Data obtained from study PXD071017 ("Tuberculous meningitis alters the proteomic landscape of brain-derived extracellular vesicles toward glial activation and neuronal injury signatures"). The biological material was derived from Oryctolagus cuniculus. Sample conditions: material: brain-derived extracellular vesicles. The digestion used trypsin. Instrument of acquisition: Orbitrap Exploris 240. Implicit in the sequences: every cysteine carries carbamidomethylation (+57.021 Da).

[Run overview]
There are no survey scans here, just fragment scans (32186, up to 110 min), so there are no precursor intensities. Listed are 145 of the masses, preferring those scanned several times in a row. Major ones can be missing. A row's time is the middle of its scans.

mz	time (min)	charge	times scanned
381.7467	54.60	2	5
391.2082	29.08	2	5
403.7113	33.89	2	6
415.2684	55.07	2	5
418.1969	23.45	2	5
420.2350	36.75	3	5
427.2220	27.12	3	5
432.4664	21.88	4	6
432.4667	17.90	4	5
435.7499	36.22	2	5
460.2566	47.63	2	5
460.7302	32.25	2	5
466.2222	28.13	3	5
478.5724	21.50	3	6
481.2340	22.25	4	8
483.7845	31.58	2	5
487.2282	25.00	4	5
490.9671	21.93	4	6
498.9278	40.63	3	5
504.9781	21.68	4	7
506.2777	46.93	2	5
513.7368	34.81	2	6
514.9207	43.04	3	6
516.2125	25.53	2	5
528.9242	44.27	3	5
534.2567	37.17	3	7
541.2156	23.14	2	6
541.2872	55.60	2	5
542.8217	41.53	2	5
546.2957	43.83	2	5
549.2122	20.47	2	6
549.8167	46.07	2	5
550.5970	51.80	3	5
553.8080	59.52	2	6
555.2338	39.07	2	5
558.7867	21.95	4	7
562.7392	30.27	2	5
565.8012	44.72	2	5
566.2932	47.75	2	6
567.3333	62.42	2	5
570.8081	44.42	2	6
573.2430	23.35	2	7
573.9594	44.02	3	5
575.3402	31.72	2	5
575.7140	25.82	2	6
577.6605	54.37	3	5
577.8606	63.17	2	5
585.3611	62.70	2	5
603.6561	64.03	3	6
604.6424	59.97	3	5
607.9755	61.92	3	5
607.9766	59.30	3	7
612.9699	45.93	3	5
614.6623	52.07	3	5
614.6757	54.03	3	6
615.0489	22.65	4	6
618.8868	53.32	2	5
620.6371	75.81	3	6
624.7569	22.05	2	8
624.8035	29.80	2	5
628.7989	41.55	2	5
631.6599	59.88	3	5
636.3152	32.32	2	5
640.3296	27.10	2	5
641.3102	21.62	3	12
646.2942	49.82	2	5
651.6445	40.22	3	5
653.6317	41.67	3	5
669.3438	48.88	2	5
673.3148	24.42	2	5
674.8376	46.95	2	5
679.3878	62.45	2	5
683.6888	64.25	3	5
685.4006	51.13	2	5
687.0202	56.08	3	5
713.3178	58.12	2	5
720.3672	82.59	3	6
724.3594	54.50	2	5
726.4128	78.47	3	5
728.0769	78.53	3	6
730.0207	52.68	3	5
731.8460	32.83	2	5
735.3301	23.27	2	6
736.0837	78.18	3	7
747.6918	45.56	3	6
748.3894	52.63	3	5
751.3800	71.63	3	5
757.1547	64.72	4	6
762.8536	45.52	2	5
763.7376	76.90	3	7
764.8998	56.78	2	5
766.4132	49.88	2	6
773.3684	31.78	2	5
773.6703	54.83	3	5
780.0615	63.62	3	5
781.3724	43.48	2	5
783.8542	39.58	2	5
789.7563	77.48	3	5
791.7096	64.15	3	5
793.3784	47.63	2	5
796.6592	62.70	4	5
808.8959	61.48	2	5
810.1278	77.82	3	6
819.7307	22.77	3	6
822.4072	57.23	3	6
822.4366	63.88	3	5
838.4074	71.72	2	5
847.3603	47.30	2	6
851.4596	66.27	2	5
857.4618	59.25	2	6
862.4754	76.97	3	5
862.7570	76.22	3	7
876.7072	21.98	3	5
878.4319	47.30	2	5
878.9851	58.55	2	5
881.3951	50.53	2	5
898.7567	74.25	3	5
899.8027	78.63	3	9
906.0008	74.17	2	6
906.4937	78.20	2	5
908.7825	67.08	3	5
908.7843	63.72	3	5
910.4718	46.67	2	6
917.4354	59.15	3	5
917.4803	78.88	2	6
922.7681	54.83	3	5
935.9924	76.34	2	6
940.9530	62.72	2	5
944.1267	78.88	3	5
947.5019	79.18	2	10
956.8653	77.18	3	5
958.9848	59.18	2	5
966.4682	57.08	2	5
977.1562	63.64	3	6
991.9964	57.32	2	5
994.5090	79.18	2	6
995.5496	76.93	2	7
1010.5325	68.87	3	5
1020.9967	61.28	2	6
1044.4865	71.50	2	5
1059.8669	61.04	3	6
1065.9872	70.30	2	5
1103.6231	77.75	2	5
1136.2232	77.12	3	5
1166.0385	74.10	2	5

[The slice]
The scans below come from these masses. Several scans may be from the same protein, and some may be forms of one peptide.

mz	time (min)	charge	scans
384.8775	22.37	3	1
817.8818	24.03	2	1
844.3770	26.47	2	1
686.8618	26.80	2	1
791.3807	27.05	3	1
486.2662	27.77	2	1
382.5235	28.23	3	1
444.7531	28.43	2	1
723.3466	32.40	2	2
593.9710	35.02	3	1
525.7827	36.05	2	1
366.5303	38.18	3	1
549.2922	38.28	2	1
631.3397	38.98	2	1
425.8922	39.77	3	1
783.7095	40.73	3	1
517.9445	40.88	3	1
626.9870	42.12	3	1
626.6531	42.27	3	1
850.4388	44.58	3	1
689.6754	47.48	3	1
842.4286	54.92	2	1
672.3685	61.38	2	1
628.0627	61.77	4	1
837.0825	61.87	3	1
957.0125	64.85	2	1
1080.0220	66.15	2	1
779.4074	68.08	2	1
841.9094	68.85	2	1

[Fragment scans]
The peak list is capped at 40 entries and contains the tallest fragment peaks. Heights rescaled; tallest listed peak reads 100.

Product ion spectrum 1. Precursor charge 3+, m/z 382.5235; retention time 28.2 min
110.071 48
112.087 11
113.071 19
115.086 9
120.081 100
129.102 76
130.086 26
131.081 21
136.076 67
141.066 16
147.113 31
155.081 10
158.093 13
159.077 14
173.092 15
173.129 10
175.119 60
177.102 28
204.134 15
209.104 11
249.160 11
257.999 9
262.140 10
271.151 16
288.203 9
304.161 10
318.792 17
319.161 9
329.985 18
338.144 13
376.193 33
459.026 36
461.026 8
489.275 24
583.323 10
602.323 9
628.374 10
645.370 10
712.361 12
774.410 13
Peak identities: 110.071 -> imm. H, 120.081 -> imm. F, 129.102 -> y1-H2O+, 130.086 -> y1-NH3+, 131.081 -> a2+, 141.066 -> b2-H2O+, 147.113 -> y1+, 159.077 -> b2+, 262.140 -> y2+, 338.144 -> internal-EAH, 583.323 -> y5+, 712.361 -> y6+
Proposed sequence: GTAGFEAHIDK [99%]
From: Glutamate decarboxylase 2 (GAD2, G1TDS5)

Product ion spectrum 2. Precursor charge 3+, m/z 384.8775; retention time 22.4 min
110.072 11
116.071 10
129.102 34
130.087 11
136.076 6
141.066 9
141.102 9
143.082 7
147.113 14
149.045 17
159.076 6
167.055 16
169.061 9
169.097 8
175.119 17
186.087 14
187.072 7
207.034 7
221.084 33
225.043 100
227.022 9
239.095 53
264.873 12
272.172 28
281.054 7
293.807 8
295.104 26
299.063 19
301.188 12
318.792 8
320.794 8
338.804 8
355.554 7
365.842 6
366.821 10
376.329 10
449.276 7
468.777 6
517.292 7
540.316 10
Peak identities: 129.102 -> y1-H2O+, 130.087 -> y1-NH3+, 147.113 -> y1+, 169.061 -> b2-NH3+, 186.087 -> b2+, 301.188 -> y3+, 540.316 -> y6+
Proposed sequence: ANMPAKPAAPGK [90%]
From: Cytoskeleton-associated protein 5 (CKAP5, G1TB71)

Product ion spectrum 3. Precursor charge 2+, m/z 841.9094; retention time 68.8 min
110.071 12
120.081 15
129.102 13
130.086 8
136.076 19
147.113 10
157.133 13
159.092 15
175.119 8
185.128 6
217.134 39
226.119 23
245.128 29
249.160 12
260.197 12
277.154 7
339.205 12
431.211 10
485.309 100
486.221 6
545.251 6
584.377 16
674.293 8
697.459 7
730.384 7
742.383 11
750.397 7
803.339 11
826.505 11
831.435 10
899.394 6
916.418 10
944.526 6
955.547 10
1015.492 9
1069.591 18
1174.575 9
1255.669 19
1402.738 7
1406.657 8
Peak identities: 136.076 -> imm. Y, 175.119 -> y1+, 249.160 -> a2+, 277.154 -> b2+, 730.384 -> y7+, 831.435 -> y8+, 944.526 -> y9+, 1174.575 -> y11+, 1406.657 -> y13+
Proposed sequence: YLTMDDLTAALEGNR [90%]
From: Branched-chain-amino-acid aminotransferase (BCAT1, A0A5F9CJ60)
Further peaks fit a co-eluting peptide: ALPFWNEEIVPQIK (2+), giving 147.113 -> y1+, 185.128 -> b2+, 260.197 -> y2+, 485.309 -> y4+, 584.377 -> y5+, 697.459 -> y6+, 826.505 -> y7+, 955.547 -> y8+, 1069.591 -> y9+, 1255.669 -> y10+, 1402.738 -> y11+

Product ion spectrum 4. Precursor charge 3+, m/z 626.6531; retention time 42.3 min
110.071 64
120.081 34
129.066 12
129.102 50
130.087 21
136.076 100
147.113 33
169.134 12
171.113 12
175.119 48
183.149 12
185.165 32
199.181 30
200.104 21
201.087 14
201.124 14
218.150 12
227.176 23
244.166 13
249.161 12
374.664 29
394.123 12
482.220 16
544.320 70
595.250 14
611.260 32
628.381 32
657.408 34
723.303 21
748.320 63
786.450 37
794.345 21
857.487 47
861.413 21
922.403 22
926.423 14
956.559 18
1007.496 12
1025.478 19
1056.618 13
Peak identities: 110.071 -> imm. H, 175.119 -> y1+, 544.320 -> y5+, 595.250 -> b5+, 657.408 -> y6+, 723.303 -> b6+, 786.450 -> y7+, 794.345 -> b7+, 857.487 -> y8+, 922.403 -> b8+, 956.559 -> y9+
Proposed sequence: EQHEAQAQVAELGAQLR [99%]
From: Nuclear mitotic apparatus protein 1 (NUMA1, G1U6N8)

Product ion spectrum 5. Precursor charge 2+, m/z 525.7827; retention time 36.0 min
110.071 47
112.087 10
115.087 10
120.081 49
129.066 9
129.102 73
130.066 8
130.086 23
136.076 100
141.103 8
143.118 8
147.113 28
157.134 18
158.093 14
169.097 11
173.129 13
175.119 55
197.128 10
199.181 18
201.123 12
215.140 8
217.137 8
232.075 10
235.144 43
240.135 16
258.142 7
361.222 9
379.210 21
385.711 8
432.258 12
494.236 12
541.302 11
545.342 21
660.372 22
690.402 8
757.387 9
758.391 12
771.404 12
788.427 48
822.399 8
Peak identities: 112.087 -> imm. R-NH3, 136.076 -> imm. Y, 158.093 -> y1-NH3+, 175.119 -> y1+, 235.144 -> a2+, 361.222 -> y3+, 385.711 -> y7-H2O++, 432.258 -> y4+, 545.342 -> y5+, 660.372 -> y6+, 771.404 -> y7-NH3+, 788.427 -> y7+
Proposed sequence: YVQDLASVR [99%]
From: Nuclear mitotic apparatus protein 1 (NUMA1, G1U6N8)

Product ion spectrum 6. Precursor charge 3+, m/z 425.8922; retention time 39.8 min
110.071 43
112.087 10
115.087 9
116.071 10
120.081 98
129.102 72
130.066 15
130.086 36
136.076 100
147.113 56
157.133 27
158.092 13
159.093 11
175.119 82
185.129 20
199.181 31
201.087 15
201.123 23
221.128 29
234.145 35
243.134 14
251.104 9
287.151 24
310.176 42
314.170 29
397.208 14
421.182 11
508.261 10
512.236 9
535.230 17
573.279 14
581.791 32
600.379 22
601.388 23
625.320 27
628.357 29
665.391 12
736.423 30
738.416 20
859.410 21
Peak identities: 112.087 -> imm. R-NH3, 120.081 -> imm. F, 158.092 -> y1-NH3+, 175.119 -> y1+, 421.182 -> y3+, 508.261 -> y8++, 535.230 -> y4+, 573.279 -> y9-NH3++, 581.791 -> y9++, 628.357 -> b5+, 859.410 -> y7+
Proposed sequence: LFRPNLNMDR [99%]
From: Branched-chain-amino-acid aminotransferase (BCAT1, A0A5F9CJ60)

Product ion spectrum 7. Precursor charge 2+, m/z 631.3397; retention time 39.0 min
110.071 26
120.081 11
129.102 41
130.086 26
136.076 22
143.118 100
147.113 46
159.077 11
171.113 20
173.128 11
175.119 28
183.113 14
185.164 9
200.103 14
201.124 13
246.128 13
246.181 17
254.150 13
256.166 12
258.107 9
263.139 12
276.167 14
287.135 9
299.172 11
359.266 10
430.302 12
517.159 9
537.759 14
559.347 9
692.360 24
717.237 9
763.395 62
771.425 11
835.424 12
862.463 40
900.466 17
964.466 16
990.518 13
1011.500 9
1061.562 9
Peak identities: 173.128 -> a2+, 175.119 -> y1+, 183.113 -> b2-H2O+, 201.124 -> b2+, 254.150 -> b3-H2O+, 287.135 -> y2-NH3+, 299.172 -> internal-AQV, 692.360 -> y6+, 763.395 -> y7+, 862.463 -> y8+, 990.518 -> y9+, 1061.562 -> y10+
Proposed sequence: LSAQVASLTSER [99%]
From: Nuclear mitotic apparatus protein 1 (NUMA1, G1U6N8)

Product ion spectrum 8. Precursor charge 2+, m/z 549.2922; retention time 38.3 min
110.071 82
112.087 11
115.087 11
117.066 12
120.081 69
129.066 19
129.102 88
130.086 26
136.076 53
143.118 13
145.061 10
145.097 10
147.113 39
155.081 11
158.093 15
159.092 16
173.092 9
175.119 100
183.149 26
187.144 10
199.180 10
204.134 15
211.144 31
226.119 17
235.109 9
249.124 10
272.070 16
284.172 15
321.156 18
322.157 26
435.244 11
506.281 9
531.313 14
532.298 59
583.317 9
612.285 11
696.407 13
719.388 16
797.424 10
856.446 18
Peak identities: 110.071 -> imm. H, 129.102 -> y1-H2O+, 130.086 -> y1-NH3+, 147.113 -> y1+, 272.070 -> b2-NH3+, 284.172 -> y2+, 583.317 -> y5+, 612.285 -> b5-H2O+, 696.407 -> y6+
Proposed sequence: QCILDLAHK [99%]
From: Branched-chain-amino-acid aminotransferase (BCAT1, A0A5F9CJ60)

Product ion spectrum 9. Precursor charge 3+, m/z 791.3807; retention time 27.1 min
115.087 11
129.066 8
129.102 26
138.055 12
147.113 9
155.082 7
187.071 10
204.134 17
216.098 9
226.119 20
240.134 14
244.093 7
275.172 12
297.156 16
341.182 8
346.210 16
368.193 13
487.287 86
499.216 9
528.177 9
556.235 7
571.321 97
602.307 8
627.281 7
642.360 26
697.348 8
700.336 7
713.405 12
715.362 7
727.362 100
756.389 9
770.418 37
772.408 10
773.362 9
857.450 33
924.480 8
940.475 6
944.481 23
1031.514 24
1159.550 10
Peak identities: 129.066 -> internal-GA, 129.102 -> y1-H2O+, 147.113 -> y1+, 155.082 -> internal-GP, 187.071 -> internal-GE, 204.134 -> y2+, 216.098 -> internal-QS, 226.119 -> internal-PQ, 240.134 -> b2-H2O+, 244.093 -> internal-GEG, 275.172 -> y3+, 297.156 -> internal-APQ, 346.210 -> y4+, 368.193 -> internal-AAPQ, 499.216 -> internal-PASGEG, 571.321 -> y6+, 627.281 -> b13-NH3++, 642.360 -> y7+, 697.348 -> b6-H2O+, 715.362 -> b6+, 770.418 -> y9+, 857.450 -> y10+, 940.475 -> b9+, 944.481 -> y11+, 1031.514 -> y12+
Proposed sequence: EKEQSLGPASGEGASSSGAAPQAAGK [99%]
From: Nuclear mitotic apparatus protein 1 (NUMA1, G1U6N8)

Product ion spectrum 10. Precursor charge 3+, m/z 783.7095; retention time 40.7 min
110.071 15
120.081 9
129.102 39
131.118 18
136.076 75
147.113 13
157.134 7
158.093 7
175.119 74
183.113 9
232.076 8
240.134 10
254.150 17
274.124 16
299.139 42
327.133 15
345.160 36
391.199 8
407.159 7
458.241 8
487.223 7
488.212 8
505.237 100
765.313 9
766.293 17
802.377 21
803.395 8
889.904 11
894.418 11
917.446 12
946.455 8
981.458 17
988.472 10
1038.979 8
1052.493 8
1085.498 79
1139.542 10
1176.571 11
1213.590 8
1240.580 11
Peak identities: 136.076 -> imm. Y, 158.093 -> y1-NH3+, 175.119 -> y1+, 232.076 -> internal-CA, 274.124 -> b2+, 345.160 -> b3+, 458.241 -> b4+, 802.377 -> y8+, 889.904 -> y17++, 946.455 -> y18++, 1085.498 -> y11+, 1213.590 -> y12+
Proposed sequence: LCALLYGDTEKPADSGGNQPSR [90%]
From: Glutamate decarboxylase 2 (GAD2, G1TDS5)

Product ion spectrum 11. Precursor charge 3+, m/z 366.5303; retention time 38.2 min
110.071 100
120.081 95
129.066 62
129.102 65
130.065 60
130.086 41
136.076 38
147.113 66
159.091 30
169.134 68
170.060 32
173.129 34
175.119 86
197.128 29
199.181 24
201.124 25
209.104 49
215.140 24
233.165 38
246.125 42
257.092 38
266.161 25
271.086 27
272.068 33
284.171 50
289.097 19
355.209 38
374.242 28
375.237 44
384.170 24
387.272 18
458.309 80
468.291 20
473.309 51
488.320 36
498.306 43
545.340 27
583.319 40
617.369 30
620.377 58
The same neutral mass as scan 8, at another charge and at about the same time. Recurring here: scan 8's y1+, y2+ and y5+.
Peak identities: 110.071 -> imm. H, 129.102 -> y1-H2O+, 130.086 -> y1-NH3+, 147.113 -> y1+, 266.161 -> y2-H2O+, 271.086 -> b2-H2O+, 272.068 -> b2-NH3+, 284.171 -> y2+, 289.097 -> b2+, 355.209 -> y3+, 384.170 -> b3-H2O+, 468.291 -> y4+, 583.319 -> y5+
Proposed sequence: QCILDLAHK [99%]
From: Branched-chain-amino-acid aminotransferase (BCAT1, A0A5F9CJ60)

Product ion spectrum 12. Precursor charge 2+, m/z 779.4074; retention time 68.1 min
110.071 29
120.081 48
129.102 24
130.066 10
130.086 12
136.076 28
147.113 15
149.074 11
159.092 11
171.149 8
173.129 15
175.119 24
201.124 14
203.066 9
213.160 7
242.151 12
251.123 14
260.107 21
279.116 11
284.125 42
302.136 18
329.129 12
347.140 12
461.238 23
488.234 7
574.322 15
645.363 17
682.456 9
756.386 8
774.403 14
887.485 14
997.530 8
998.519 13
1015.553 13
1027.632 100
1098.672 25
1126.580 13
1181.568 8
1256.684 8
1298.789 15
Peak identities: 129.102 -> y1-H2O+, 130.086 -> y1-NH3+, 147.113 -> y1+, 203.066 -> b2+, 242.151 -> internal-ALG, 284.125 -> b3-H2O+, 302.136 -> b3+, 461.238 -> y4+, 574.322 -> y5+, 645.363 -> y6+, 756.386 -> y7-H2O+, 774.403 -> y7+, 887.485 -> y8+, 997.530 -> y9-H2O+, 998.519 -> y9-NH3+, 1015.553 -> y9+, 1126.580 -> y10-NH3+, 1256.684 -> y11+
Proposed sequence: DSVLQQLEALGQEK [99%]
From: Nuclear mitotic apparatus protein 1 (NUMA1, G1U6N8)

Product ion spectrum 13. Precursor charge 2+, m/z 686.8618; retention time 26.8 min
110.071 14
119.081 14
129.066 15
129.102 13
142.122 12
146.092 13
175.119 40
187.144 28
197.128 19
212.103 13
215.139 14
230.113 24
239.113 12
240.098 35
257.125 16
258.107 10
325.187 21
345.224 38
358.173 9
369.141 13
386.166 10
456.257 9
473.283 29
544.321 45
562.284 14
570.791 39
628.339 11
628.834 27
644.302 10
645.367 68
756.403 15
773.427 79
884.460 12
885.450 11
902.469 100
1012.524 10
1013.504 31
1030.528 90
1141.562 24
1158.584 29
Peak identities: 175.119 -> y1+, 187.144 -> a2+, 197.128 -> b2-H2O+, 212.103 -> internal-TQ-H2O, 215.139 -> b2+, 230.113 -> internal-TQ, 240.098 -> internal-QE-H2O, 257.125 -> internal-QQ, 258.107 -> internal-QE, 325.187 -> b3-H2O+, 345.224 -> y3+, 358.173 -> internal-TQQ, 386.166 -> internal-QQE, 456.257 -> y4-NH3+, 473.283 -> y4+, 544.321 -> y5+, 570.791 -> y10-H2O++, 628.339 -> y6-NH3+, 645.367 -> y6+, 756.403 -> y7-NH3+, 773.427 -> y7+, 884.460 -> y8-H2O+, 885.450 -> y8-NH3+, 902.469 -> y8+, 1012.524 -> y9-H2O+, 1013.504 -> y9-NH3+, 1030.528 -> y9+, 1141.562 -> y10-NH3+, 1158.584 -> y10+
Proposed sequence: LTQQEQTAQGLR [99%]
From: Nuclear mitotic apparatus protein 1 (NUMA1, G1U6N8)

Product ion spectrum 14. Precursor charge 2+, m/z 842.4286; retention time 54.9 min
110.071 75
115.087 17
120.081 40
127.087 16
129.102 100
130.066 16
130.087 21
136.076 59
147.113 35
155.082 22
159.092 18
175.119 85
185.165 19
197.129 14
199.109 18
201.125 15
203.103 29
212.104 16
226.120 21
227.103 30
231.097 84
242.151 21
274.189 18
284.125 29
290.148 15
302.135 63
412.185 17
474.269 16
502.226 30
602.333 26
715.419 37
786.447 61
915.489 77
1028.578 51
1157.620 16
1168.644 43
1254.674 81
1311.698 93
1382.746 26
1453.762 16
Peak identities: 127.087 -> internal-GP-CO, 155.082 -> internal-GP, 175.119 -> y1+, 199.109 -> internal-PE-CO, 203.103 -> a2+, 226.120 -> internal-AGP, 227.103 -> internal-PE, 231.097 -> b2+, 242.151 -> internal-LQ, 274.189 -> y2+, 284.125 -> b3-H2O+, 302.135 -> b3+, 412.185 -> b5-H2O+, 474.269 -> y4+, 602.333 -> y5+, 715.419 -> y6+, 786.447 -> y7+, 915.489 -> y8+, 1028.578 -> y9+, 1157.620 -> y10+, 1254.674 -> y11+, 1311.698 -> y12+, 1382.746 -> y13+, 1453.762 -> y14+
Proposed sequence: TEAAGPELEALQAEVR [99%]
From: Nuclear mitotic apparatus protein 1 (NUMA1, G1U6N8)

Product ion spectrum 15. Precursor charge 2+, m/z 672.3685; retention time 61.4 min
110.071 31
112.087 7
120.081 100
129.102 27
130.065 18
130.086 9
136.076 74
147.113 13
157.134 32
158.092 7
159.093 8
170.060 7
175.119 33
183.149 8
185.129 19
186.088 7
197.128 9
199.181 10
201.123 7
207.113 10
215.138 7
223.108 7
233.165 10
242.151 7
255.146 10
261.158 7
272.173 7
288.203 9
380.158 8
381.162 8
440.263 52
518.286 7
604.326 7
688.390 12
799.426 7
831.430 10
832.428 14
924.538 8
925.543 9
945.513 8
Peak identities: 129.102 -> y1-H2O+, 130.086 -> y1-NH3+, 147.113 -> y1+, 157.134 -> a2+, 185.129 -> b2+, 518.286 -> y4+, 688.390 -> y6+, 799.426 -> y7-NH3+
Proposed sequence: ALETLQGLLEEK [90%]
From: Nuclear mitotic apparatus protein 1 (NUMA1, G1U6N8)

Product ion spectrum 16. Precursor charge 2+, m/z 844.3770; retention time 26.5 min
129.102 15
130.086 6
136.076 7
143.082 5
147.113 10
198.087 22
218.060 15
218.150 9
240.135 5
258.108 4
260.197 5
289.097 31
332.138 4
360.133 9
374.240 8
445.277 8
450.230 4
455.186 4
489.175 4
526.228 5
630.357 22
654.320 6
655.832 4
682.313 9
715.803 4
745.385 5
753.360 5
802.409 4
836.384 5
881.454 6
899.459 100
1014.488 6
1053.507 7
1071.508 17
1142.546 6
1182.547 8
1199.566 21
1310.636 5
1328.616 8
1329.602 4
Peak identities: 129.102 -> y1-H2O+, 130.086 -> y1-NH3+, 143.082 -> internal-AA, 147.113 -> y1+, 218.060 -> b2+, 218.150 -> y2+, 258.108 -> internal-AEG, 289.097 -> b3+, 332.138 -> a4+, 360.133 -> b4+, 374.240 -> y4+, 445.277 -> y5+, 450.230 -> y11++, 455.186 -> internal-PGDGGA, 489.175 -> b5+, 630.357 -> y8+, 745.385 -> y9+, 802.409 -> y10+, 881.454 -> y11-H2O+, 899.459 -> y11+, 1014.488 -> y12+, 1071.508 -> y13+, 1142.546 -> y14+, 1182.547 -> y15-NH3+, 1199.566 -> y15+, 1328.616 -> y16+
Proposed sequence: GCAAEGAGDPGDGGAAGVAK [90%]
From: Branched-chain-amino-acid aminotransferase (BCAT1, A0A5F9CJ60)

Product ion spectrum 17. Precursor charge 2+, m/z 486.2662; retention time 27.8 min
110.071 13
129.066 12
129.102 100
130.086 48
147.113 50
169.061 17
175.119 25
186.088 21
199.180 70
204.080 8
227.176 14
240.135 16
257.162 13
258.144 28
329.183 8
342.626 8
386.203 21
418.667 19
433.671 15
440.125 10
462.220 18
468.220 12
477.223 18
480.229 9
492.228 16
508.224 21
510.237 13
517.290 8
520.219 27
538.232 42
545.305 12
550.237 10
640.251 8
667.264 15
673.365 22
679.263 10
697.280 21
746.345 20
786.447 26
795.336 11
Peak identities: 169.061 -> b2-NH3+, 175.119 -> y1+, 186.088 -> b2+, 545.305 -> y4+, 673.365 -> y5+, 786.447 -> y6+
Proposed sequence: NAIQEIQR [40%]; GQLQEQLR [40%]

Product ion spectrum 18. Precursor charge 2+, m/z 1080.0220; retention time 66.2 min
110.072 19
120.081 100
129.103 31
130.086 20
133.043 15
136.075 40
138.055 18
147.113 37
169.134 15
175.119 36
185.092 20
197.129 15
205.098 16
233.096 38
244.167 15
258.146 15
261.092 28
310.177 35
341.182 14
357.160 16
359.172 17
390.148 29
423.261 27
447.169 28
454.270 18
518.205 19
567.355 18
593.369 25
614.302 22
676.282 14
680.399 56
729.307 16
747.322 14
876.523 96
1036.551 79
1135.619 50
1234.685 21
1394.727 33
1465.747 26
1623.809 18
Peak identities: 120.081 -> imm. F, 129.103 -> y1-H2O+, 130.086 -> y1-NH3+, 133.043 -> imm. C(cam), 136.075 -> imm. Y, 147.113 -> y1+, 169.134 -> internal-PV-CO, 197.129 -> internal-PV, 205.098 -> internal-FG, 233.096 -> a2+, 258.146 -> internal-SGI, 261.092 -> b2+, 310.177 -> y2+, 341.182 -> internal-PVSG, 357.160 -> internal-VCP, 390.148 -> b3-H2O+, 423.261 -> y3+, 447.169 -> b4-H2O+, 454.270 -> internal-PVSGI, 518.205 -> b5-H2O+, 567.355 -> internal-PVSGIL, 593.369 -> y5+, 676.282 -> b7-H2O+, 680.399 -> y6+, 747.322 -> b8-H2O+, 876.523 -> y8+, 1036.551 -> y9+, 1135.619 -> y10+, 1234.685 -> y11+, 1394.727 -> y12+, 1465.747 -> y13+, 1623.809 -> y15+
Proposed sequence: EMFGAGTACVVCPVSGILYK [99%]
From: Branched-chain-amino-acid aminotransferase (BCAT1, A0A5F9CJ60)

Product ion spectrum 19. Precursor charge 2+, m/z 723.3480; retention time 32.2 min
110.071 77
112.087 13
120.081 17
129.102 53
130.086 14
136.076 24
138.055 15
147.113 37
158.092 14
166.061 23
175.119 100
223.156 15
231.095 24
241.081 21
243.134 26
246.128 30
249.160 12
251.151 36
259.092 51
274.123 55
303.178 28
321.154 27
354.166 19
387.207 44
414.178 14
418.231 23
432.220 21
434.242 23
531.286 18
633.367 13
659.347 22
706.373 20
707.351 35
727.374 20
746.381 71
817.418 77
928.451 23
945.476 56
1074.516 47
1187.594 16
Peak identities: 112.087 -> imm. R-NH3, 158.092 -> y1-NH3+, 175.119 -> y1+, 231.095 -> a2+, 241.081 -> b2-H2O+, 243.134 -> internal-EL, 259.092 -> b2+, 303.178 -> y3+, 354.166 -> b3-H2O+, 432.220 -> y4+, 531.286 -> y5+, 659.347 -> y6+, 746.381 -> y7+, 817.418 -> y8+, 928.451 -> y9-NH3+, 945.476 -> y9+, 1074.516 -> y10+, 1187.594 -> y11+
Proposed sequence: EELEQASQVEGAR [99%]
From: Nuclear mitotic apparatus protein 1 (NUMA1, G1U6N8)

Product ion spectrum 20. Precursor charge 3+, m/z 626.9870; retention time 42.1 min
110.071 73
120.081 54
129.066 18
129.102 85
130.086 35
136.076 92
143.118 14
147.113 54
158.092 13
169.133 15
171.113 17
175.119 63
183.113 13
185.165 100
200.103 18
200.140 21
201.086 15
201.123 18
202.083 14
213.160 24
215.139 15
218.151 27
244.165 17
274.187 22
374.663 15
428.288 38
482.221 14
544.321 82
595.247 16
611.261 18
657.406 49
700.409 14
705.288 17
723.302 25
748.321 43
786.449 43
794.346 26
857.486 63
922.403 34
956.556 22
Peak identities: 110.071 -> imm. H, 158.092 -> y1-NH3+, 175.119 -> y1+, 544.321 -> y5+, 595.247 -> b5+, 657.406 -> y6+, 723.302 -> b6+, 786.449 -> y7+, 794.346 -> b7+, 857.486 -> y8+, 922.403 -> b8+, 956.556 -> y9+
Proposed sequence: EQHEAQAQVAELGAQLR with an M+1 precursor [99%]
From: Nuclear mitotic apparatus protein 1 (NUMA1, G1U6N8)

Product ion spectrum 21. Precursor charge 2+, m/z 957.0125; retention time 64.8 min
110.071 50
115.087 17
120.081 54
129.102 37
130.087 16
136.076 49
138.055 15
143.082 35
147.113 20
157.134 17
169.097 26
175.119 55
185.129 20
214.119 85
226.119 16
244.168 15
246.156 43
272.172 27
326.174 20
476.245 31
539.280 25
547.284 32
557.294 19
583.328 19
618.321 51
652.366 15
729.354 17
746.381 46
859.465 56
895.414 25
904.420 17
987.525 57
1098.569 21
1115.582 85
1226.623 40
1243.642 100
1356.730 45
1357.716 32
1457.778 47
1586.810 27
Peak identities: 115.087 -> a2+, 143.082 -> b2+, 157.134 -> internal-AL-CO, 175.119 -> y1+, 185.129 -> internal-AL, 214.119 -> b3+, 246.156 -> y2+, 476.245 -> y4+, 539.280 -> b6-H2O+, 547.284 -> y5+, 557.294 -> b6+, 618.321 -> y6+, 652.366 -> b7-H2O+, 729.354 -> y7-NH3+, 746.381 -> y7+, 859.465 -> y8+, 987.525 -> y9+, 1115.582 -> y10+, 1226.623 -> y11-NH3+, 1243.642 -> y11+, 1356.730 -> y12+, 1457.778 -> y13+, 1586.810 -> y14+
Proposed sequence: AAALETLQQQLQAATEAR [99%]
From: Nuclear mitotic apparatus protein 1 (NUMA1, G1U6N8)

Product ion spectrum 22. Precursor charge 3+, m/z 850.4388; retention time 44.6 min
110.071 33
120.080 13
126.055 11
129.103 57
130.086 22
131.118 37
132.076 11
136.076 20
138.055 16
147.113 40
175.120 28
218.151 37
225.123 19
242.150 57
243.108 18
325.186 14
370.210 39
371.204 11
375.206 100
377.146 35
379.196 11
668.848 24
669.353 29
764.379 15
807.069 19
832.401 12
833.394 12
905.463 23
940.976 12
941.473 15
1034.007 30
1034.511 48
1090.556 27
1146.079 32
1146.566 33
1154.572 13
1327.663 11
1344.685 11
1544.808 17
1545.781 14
Peak identities: 110.071 -> imm. H, 129.103 -> y1-H2O+, 130.086 -> y1-NH3+, 147.113 -> y1+, 218.151 -> y2+, 225.123 -> b2-NH3+, 242.150 -> b2+, 370.210 -> b3+, 669.353 -> b6+, 764.379 -> y14-NH3++, 905.463 -> y16++, 940.976 -> y17++, 941.473 -> y17++ isotope, 1034.007 -> y19++, 1034.511 -> y19++ isotope, 1090.556 -> y20++, 1146.079 -> y21-NH3++, 1154.572 -> y21++, 1327.663 -> y12-NH3+, 1544.808 -> y14+
Proposed sequence: LQQLGEAHQAESEALRQELAEAK [90%]
From: Nuclear mitotic apparatus protein 1 (NUMA1, G1U6N8)

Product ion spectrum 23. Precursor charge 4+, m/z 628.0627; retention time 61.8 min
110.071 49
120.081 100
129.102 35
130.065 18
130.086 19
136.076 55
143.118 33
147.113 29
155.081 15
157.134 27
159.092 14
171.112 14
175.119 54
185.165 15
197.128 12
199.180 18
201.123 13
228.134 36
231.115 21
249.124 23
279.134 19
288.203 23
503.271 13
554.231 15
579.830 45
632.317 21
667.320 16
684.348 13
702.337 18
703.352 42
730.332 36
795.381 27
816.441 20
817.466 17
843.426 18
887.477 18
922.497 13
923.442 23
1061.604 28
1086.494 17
Peak identities: 110.071 -> imm. H, 120.081 -> imm. F, 129.102 -> y1-H2O+, 130.086 -> y1-NH3+, 147.113 -> y1+, 249.124 -> a2+, 554.231 -> b5-H2O+, 667.320 -> b6-H2O+, 703.352 -> b13-H2O++, 730.332 -> y6+, 795.381 -> b7-H2O+, 843.426 -> y7+, 923.442 -> b8-H2O+, 1086.494 -> y9+
Proposed sequence: EFASHLQQLQGALNELTEEHSK [60%]
From: Nuclear mitotic apparatus protein 1 (NUMA1, G1U6N8), if the peptide is right
Further peaks fit a co-eluting peptide: AVCM[Oxidation]LSNTTAIAEAWAR (3+), giving 171.112 -> b2+, 175.119 -> y1+, 503.271 -> y4+, 632.317 -> y5+, 816.441 -> y7+, 887.477 -> y8+

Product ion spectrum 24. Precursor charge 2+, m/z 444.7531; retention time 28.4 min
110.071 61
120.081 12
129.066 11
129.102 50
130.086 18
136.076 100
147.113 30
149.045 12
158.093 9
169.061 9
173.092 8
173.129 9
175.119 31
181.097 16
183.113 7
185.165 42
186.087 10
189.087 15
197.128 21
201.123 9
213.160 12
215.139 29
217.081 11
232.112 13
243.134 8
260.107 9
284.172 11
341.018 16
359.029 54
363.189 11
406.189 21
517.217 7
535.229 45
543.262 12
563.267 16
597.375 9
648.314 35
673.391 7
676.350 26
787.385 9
Peak identities: 129.102 -> y1-H2O+, 130.086 -> y1-NH3+, 147.113 -> y1+, 185.165 -> a2+, 213.160 -> b2+, 363.189 -> y3+, 563.267 -> y5+, 676.350 -> y6+
Proposed sequence: LVIAESEK [99%]
From: Nuclear mitotic apparatus protein 1 (NUMA1, G1U6N8)

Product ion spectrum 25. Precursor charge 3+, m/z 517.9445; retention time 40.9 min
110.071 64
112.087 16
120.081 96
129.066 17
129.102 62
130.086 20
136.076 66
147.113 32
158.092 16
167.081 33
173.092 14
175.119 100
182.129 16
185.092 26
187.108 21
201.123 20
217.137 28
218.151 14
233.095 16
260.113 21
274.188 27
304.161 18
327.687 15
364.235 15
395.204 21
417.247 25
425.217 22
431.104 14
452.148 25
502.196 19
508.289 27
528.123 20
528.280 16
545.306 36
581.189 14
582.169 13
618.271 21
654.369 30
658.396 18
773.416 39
Peak identities: 110.071 -> imm. H, 112.087 -> imm. R-NH3, 158.092 -> y1-NH3+, 175.119 -> y1+, 327.687 -> y6++, 654.369 -> y6+
Proposed sequence: QQSELAQLHASLAR [60%]
From: Nuclear mitotic apparatus protein 1 (NUMA1, G1U6N8), if the peptide is right

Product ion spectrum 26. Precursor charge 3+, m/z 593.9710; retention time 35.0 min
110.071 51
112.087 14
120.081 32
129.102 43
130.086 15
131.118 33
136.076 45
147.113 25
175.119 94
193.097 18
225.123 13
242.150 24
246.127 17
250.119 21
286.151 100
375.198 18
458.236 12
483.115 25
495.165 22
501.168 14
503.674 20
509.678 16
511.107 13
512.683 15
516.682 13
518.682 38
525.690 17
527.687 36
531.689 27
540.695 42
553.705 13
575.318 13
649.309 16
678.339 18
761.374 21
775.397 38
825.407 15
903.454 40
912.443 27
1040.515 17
Relative to scan 22, the neutral mass is about 769.40 Da lighter. Shared peaks include that scan's b2+. Moved by the same mass, divided by the ion's charge: scan 22's y14+ to 775.397 (y7+ here), y19++ to 649.309 (y12++ here).
Peak identities: 110.071 -> imm. H, 112.087 -> imm. R-NH3, 175.119 -> y1+, 225.123 -> b2-NH3+, 242.150 -> b2+, 575.318 -> y5+, 649.309 -> y12++, 761.374 -> y14-NH3++, 775.397 -> y7+, 825.407 -> y15-NH3++, 903.454 -> y8+, 1040.515 -> y9+
Proposed sequence: LQQLGEAHQAESEALR [90%]
From: Nuclear mitotic apparatus protein 1 (NUMA1, G1U6N8)

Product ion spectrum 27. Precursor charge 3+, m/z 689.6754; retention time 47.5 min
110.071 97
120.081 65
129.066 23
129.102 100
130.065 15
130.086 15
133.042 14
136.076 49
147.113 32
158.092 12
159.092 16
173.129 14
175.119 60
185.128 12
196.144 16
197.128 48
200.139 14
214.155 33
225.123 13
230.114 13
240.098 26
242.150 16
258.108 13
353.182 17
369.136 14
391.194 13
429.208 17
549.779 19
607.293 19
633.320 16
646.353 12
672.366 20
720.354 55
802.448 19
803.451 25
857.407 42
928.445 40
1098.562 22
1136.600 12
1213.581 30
Peak identities: 110.071 -> imm. H, 158.092 -> y1-NH3+, 175.119 -> y1+, 185.128 -> internal-LA, 214.155 -> a2+, 225.123 -> b2-NH3+, 230.114 -> internal-QE-CO, 240.098 -> internal-QE-H2O, 242.150 -> b2+, 258.108 -> internal-QE, 353.182 -> b3-NH3+, 391.194 -> y3+, 429.208 -> y7++, 549.779 -> y10++, 607.293 -> y11++, 633.320 -> y5+, 720.354 -> y6+, 857.407 -> y7+, 928.445 -> y8+, 1098.562 -> y10+, 1213.581 -> y11+
Proposed sequence: QLQQEQVDGLAHSLESER [99%]
From: Nuclear mitotic apparatus protein 1 (NUMA1, G1U6N8)

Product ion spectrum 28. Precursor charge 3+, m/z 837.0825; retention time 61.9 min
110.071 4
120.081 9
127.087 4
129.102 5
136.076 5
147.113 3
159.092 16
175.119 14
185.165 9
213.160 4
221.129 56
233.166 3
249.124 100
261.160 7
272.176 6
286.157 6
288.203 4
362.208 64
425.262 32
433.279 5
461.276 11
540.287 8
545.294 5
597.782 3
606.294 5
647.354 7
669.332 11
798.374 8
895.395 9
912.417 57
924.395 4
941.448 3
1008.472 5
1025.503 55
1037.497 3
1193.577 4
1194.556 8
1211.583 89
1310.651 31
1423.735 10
Peak identities: 110.071 -> imm. H, 120.081 -> imm. F, 129.102 -> y1-H2O+, 147.113 -> y1+, 249.124 -> a2+, 941.448 -> b8+, 1037.497 -> b9-NH3+, 1310.651 -> b12+, 1423.735 -> b13+
Proposed sequence: EFASHLQQLQGALNELTEEHSK [60%]
From: Nuclear mitotic apparatus protein 1 (NUMA1, G1U6N8), if the peptide is right
Further peaks fit a co-eluting peptide: TFLVWINEEDHLR (2+), giving 175.119 -> y1+, 288.203 -> y2+, 362.208 -> b3+, 425.262 -> y3+, 461.276 -> b4+, 540.287 -> y4+, 647.354 -> b5+, 669.332 -> y5+, 798.374 -> y6+, 912.417 -> y7+, 1025.503 -> y8+, 1211.583 -> y9+

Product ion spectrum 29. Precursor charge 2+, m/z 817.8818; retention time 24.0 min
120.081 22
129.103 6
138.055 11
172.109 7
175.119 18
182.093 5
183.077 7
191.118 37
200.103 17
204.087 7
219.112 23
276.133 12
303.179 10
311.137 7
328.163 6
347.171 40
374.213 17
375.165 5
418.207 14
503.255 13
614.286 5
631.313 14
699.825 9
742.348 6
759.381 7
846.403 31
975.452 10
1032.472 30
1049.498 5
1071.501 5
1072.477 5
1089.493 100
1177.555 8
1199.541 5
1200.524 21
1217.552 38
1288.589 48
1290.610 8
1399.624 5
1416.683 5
Peak identities: 120.081 -> imm. F, 172.109 -> internal-QA-CO, 175.119 -> y1+, 191.118 -> a2+, 200.103 -> internal-QA, 219.112 -> b2+, 276.133 -> internal-FQ, 303.179 -> y2+, 328.163 -> internal-QAQ, 347.171 -> b3+, 374.213 -> y3+, 418.207 -> b4+, 503.255 -> y4+, 614.286 -> y5-NH3+, 631.313 -> y5+, 699.825 -> y13-H2O++, 742.348 -> y6-NH3+, 759.381 -> y6+, 846.403 -> y7+, 975.452 -> y8+, 1032.472 -> y9+, 1071.501 -> y10-H2O+, 1072.477 -> y10-NH3+, 1089.493 -> y10+, 1199.541 -> y11-H2O+, 1200.524 -> y11-NH3+, 1217.552 -> y11+, 1288.589 -> y12+, 1399.624 -> y13-NH3+
Proposed sequence: AFQAQGGESQQEAQR [99%]
From: Nuclear mitotic apparatus protein 1 (NUMA1, G1U6N8)

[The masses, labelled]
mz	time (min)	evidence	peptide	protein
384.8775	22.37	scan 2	ANMPAKPAAPGK	CKAP5
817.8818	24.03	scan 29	AFQAQGGESQQEAQR	NUMA1
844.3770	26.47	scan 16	GCAAEGAGDPGDGGAAGVAK	BCAT1
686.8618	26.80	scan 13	LTQQEQTAQGLR	NUMA1
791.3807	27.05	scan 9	EKEQSLGPASGEGASSSGAAPQAAGK	NUMA1
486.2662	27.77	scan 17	NAIQEIQR (only a guess)	-
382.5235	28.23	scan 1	GTAGFEAHIDK	GAD2
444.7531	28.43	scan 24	LVIAESEK	NUMA1
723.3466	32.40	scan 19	EELEQASQVEGAR	NUMA1
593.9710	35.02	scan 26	LQQLGEAHQAESEALR	NUMA1
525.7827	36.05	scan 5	YVQDLASVR	NUMA1
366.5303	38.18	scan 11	QCILDLAHK	BCAT1
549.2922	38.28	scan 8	QCILDLAHK	BCAT1
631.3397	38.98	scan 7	LSAQVASLTSER	NUMA1
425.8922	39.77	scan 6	LFRPNLNMDR	BCAT1
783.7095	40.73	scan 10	LCALLYGDTEKPADSGGNQPSR	GAD2
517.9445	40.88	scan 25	QQSELAQLHASLAR (uncertain)	NUMA1, if the peptide is right
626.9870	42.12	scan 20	EQHEAQAQVAELGAQLR with an M+1 precursor	NUMA1
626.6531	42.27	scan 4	EQHEAQAQVAELGAQLR	NUMA1
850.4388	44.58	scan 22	LQQLGEAHQAESEALRQELAEAK	NUMA1
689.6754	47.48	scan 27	QLQQEQVDGLAHSLESER	NUMA1
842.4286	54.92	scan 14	TEAAGPELEALQAEVR	NUMA1
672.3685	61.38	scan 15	ALETLQGLLEEK	NUMA1
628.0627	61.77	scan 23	EFASHLQQLQGALNELTEEHSK (uncertain)	NUMA1, if the peptide is right
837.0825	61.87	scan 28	EFASHLQQLQGALNELTEEHSK (uncertain)	NUMA1, if the peptide is right
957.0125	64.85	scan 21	AAALETLQQQLQAATEAR	NUMA1
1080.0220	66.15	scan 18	EMFGAGTACVVCPVSGILYK	BCAT1
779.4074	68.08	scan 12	DSVLQQLEALGQEK	NUMA1
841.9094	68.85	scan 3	YLTMDDLTAALEGNR	BCAT1

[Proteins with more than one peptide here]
- Scans 1 and 10: 2 peptides of Glutamate decarboxylase 2 (GAD2, G1TDS5). These scans cover residues 44-65 and 463-473 of its 585 residues.
- Scans 3, 6, 8, 11, 16 and 18: 5 peptides of Branched-chain-amino-acid aminotransferase (BCAT1, A0A5F9CJ60). These scans cover residues 19-38, 125-134, 307-315, 325-339 and 342-361 of its 401 residues.
- Scans 4, 5, 7, 9, 12, 13, 14, 15, 19, 20, 21, 22, 24, 26, 27 and 29: 15 peptides of Nuclear mitotic apparatus protein 1 (NUMA1, G1U6N8). These scans cover residues 483-507, 535-546, 596-627, 661-677, 767-789, 1094-1135, 1142-1159, 1168-1179, 1259-1266, 1481-1489 and 1579-1593 of its 2116 residues. Scans 23, 25 and 28 may belong here too.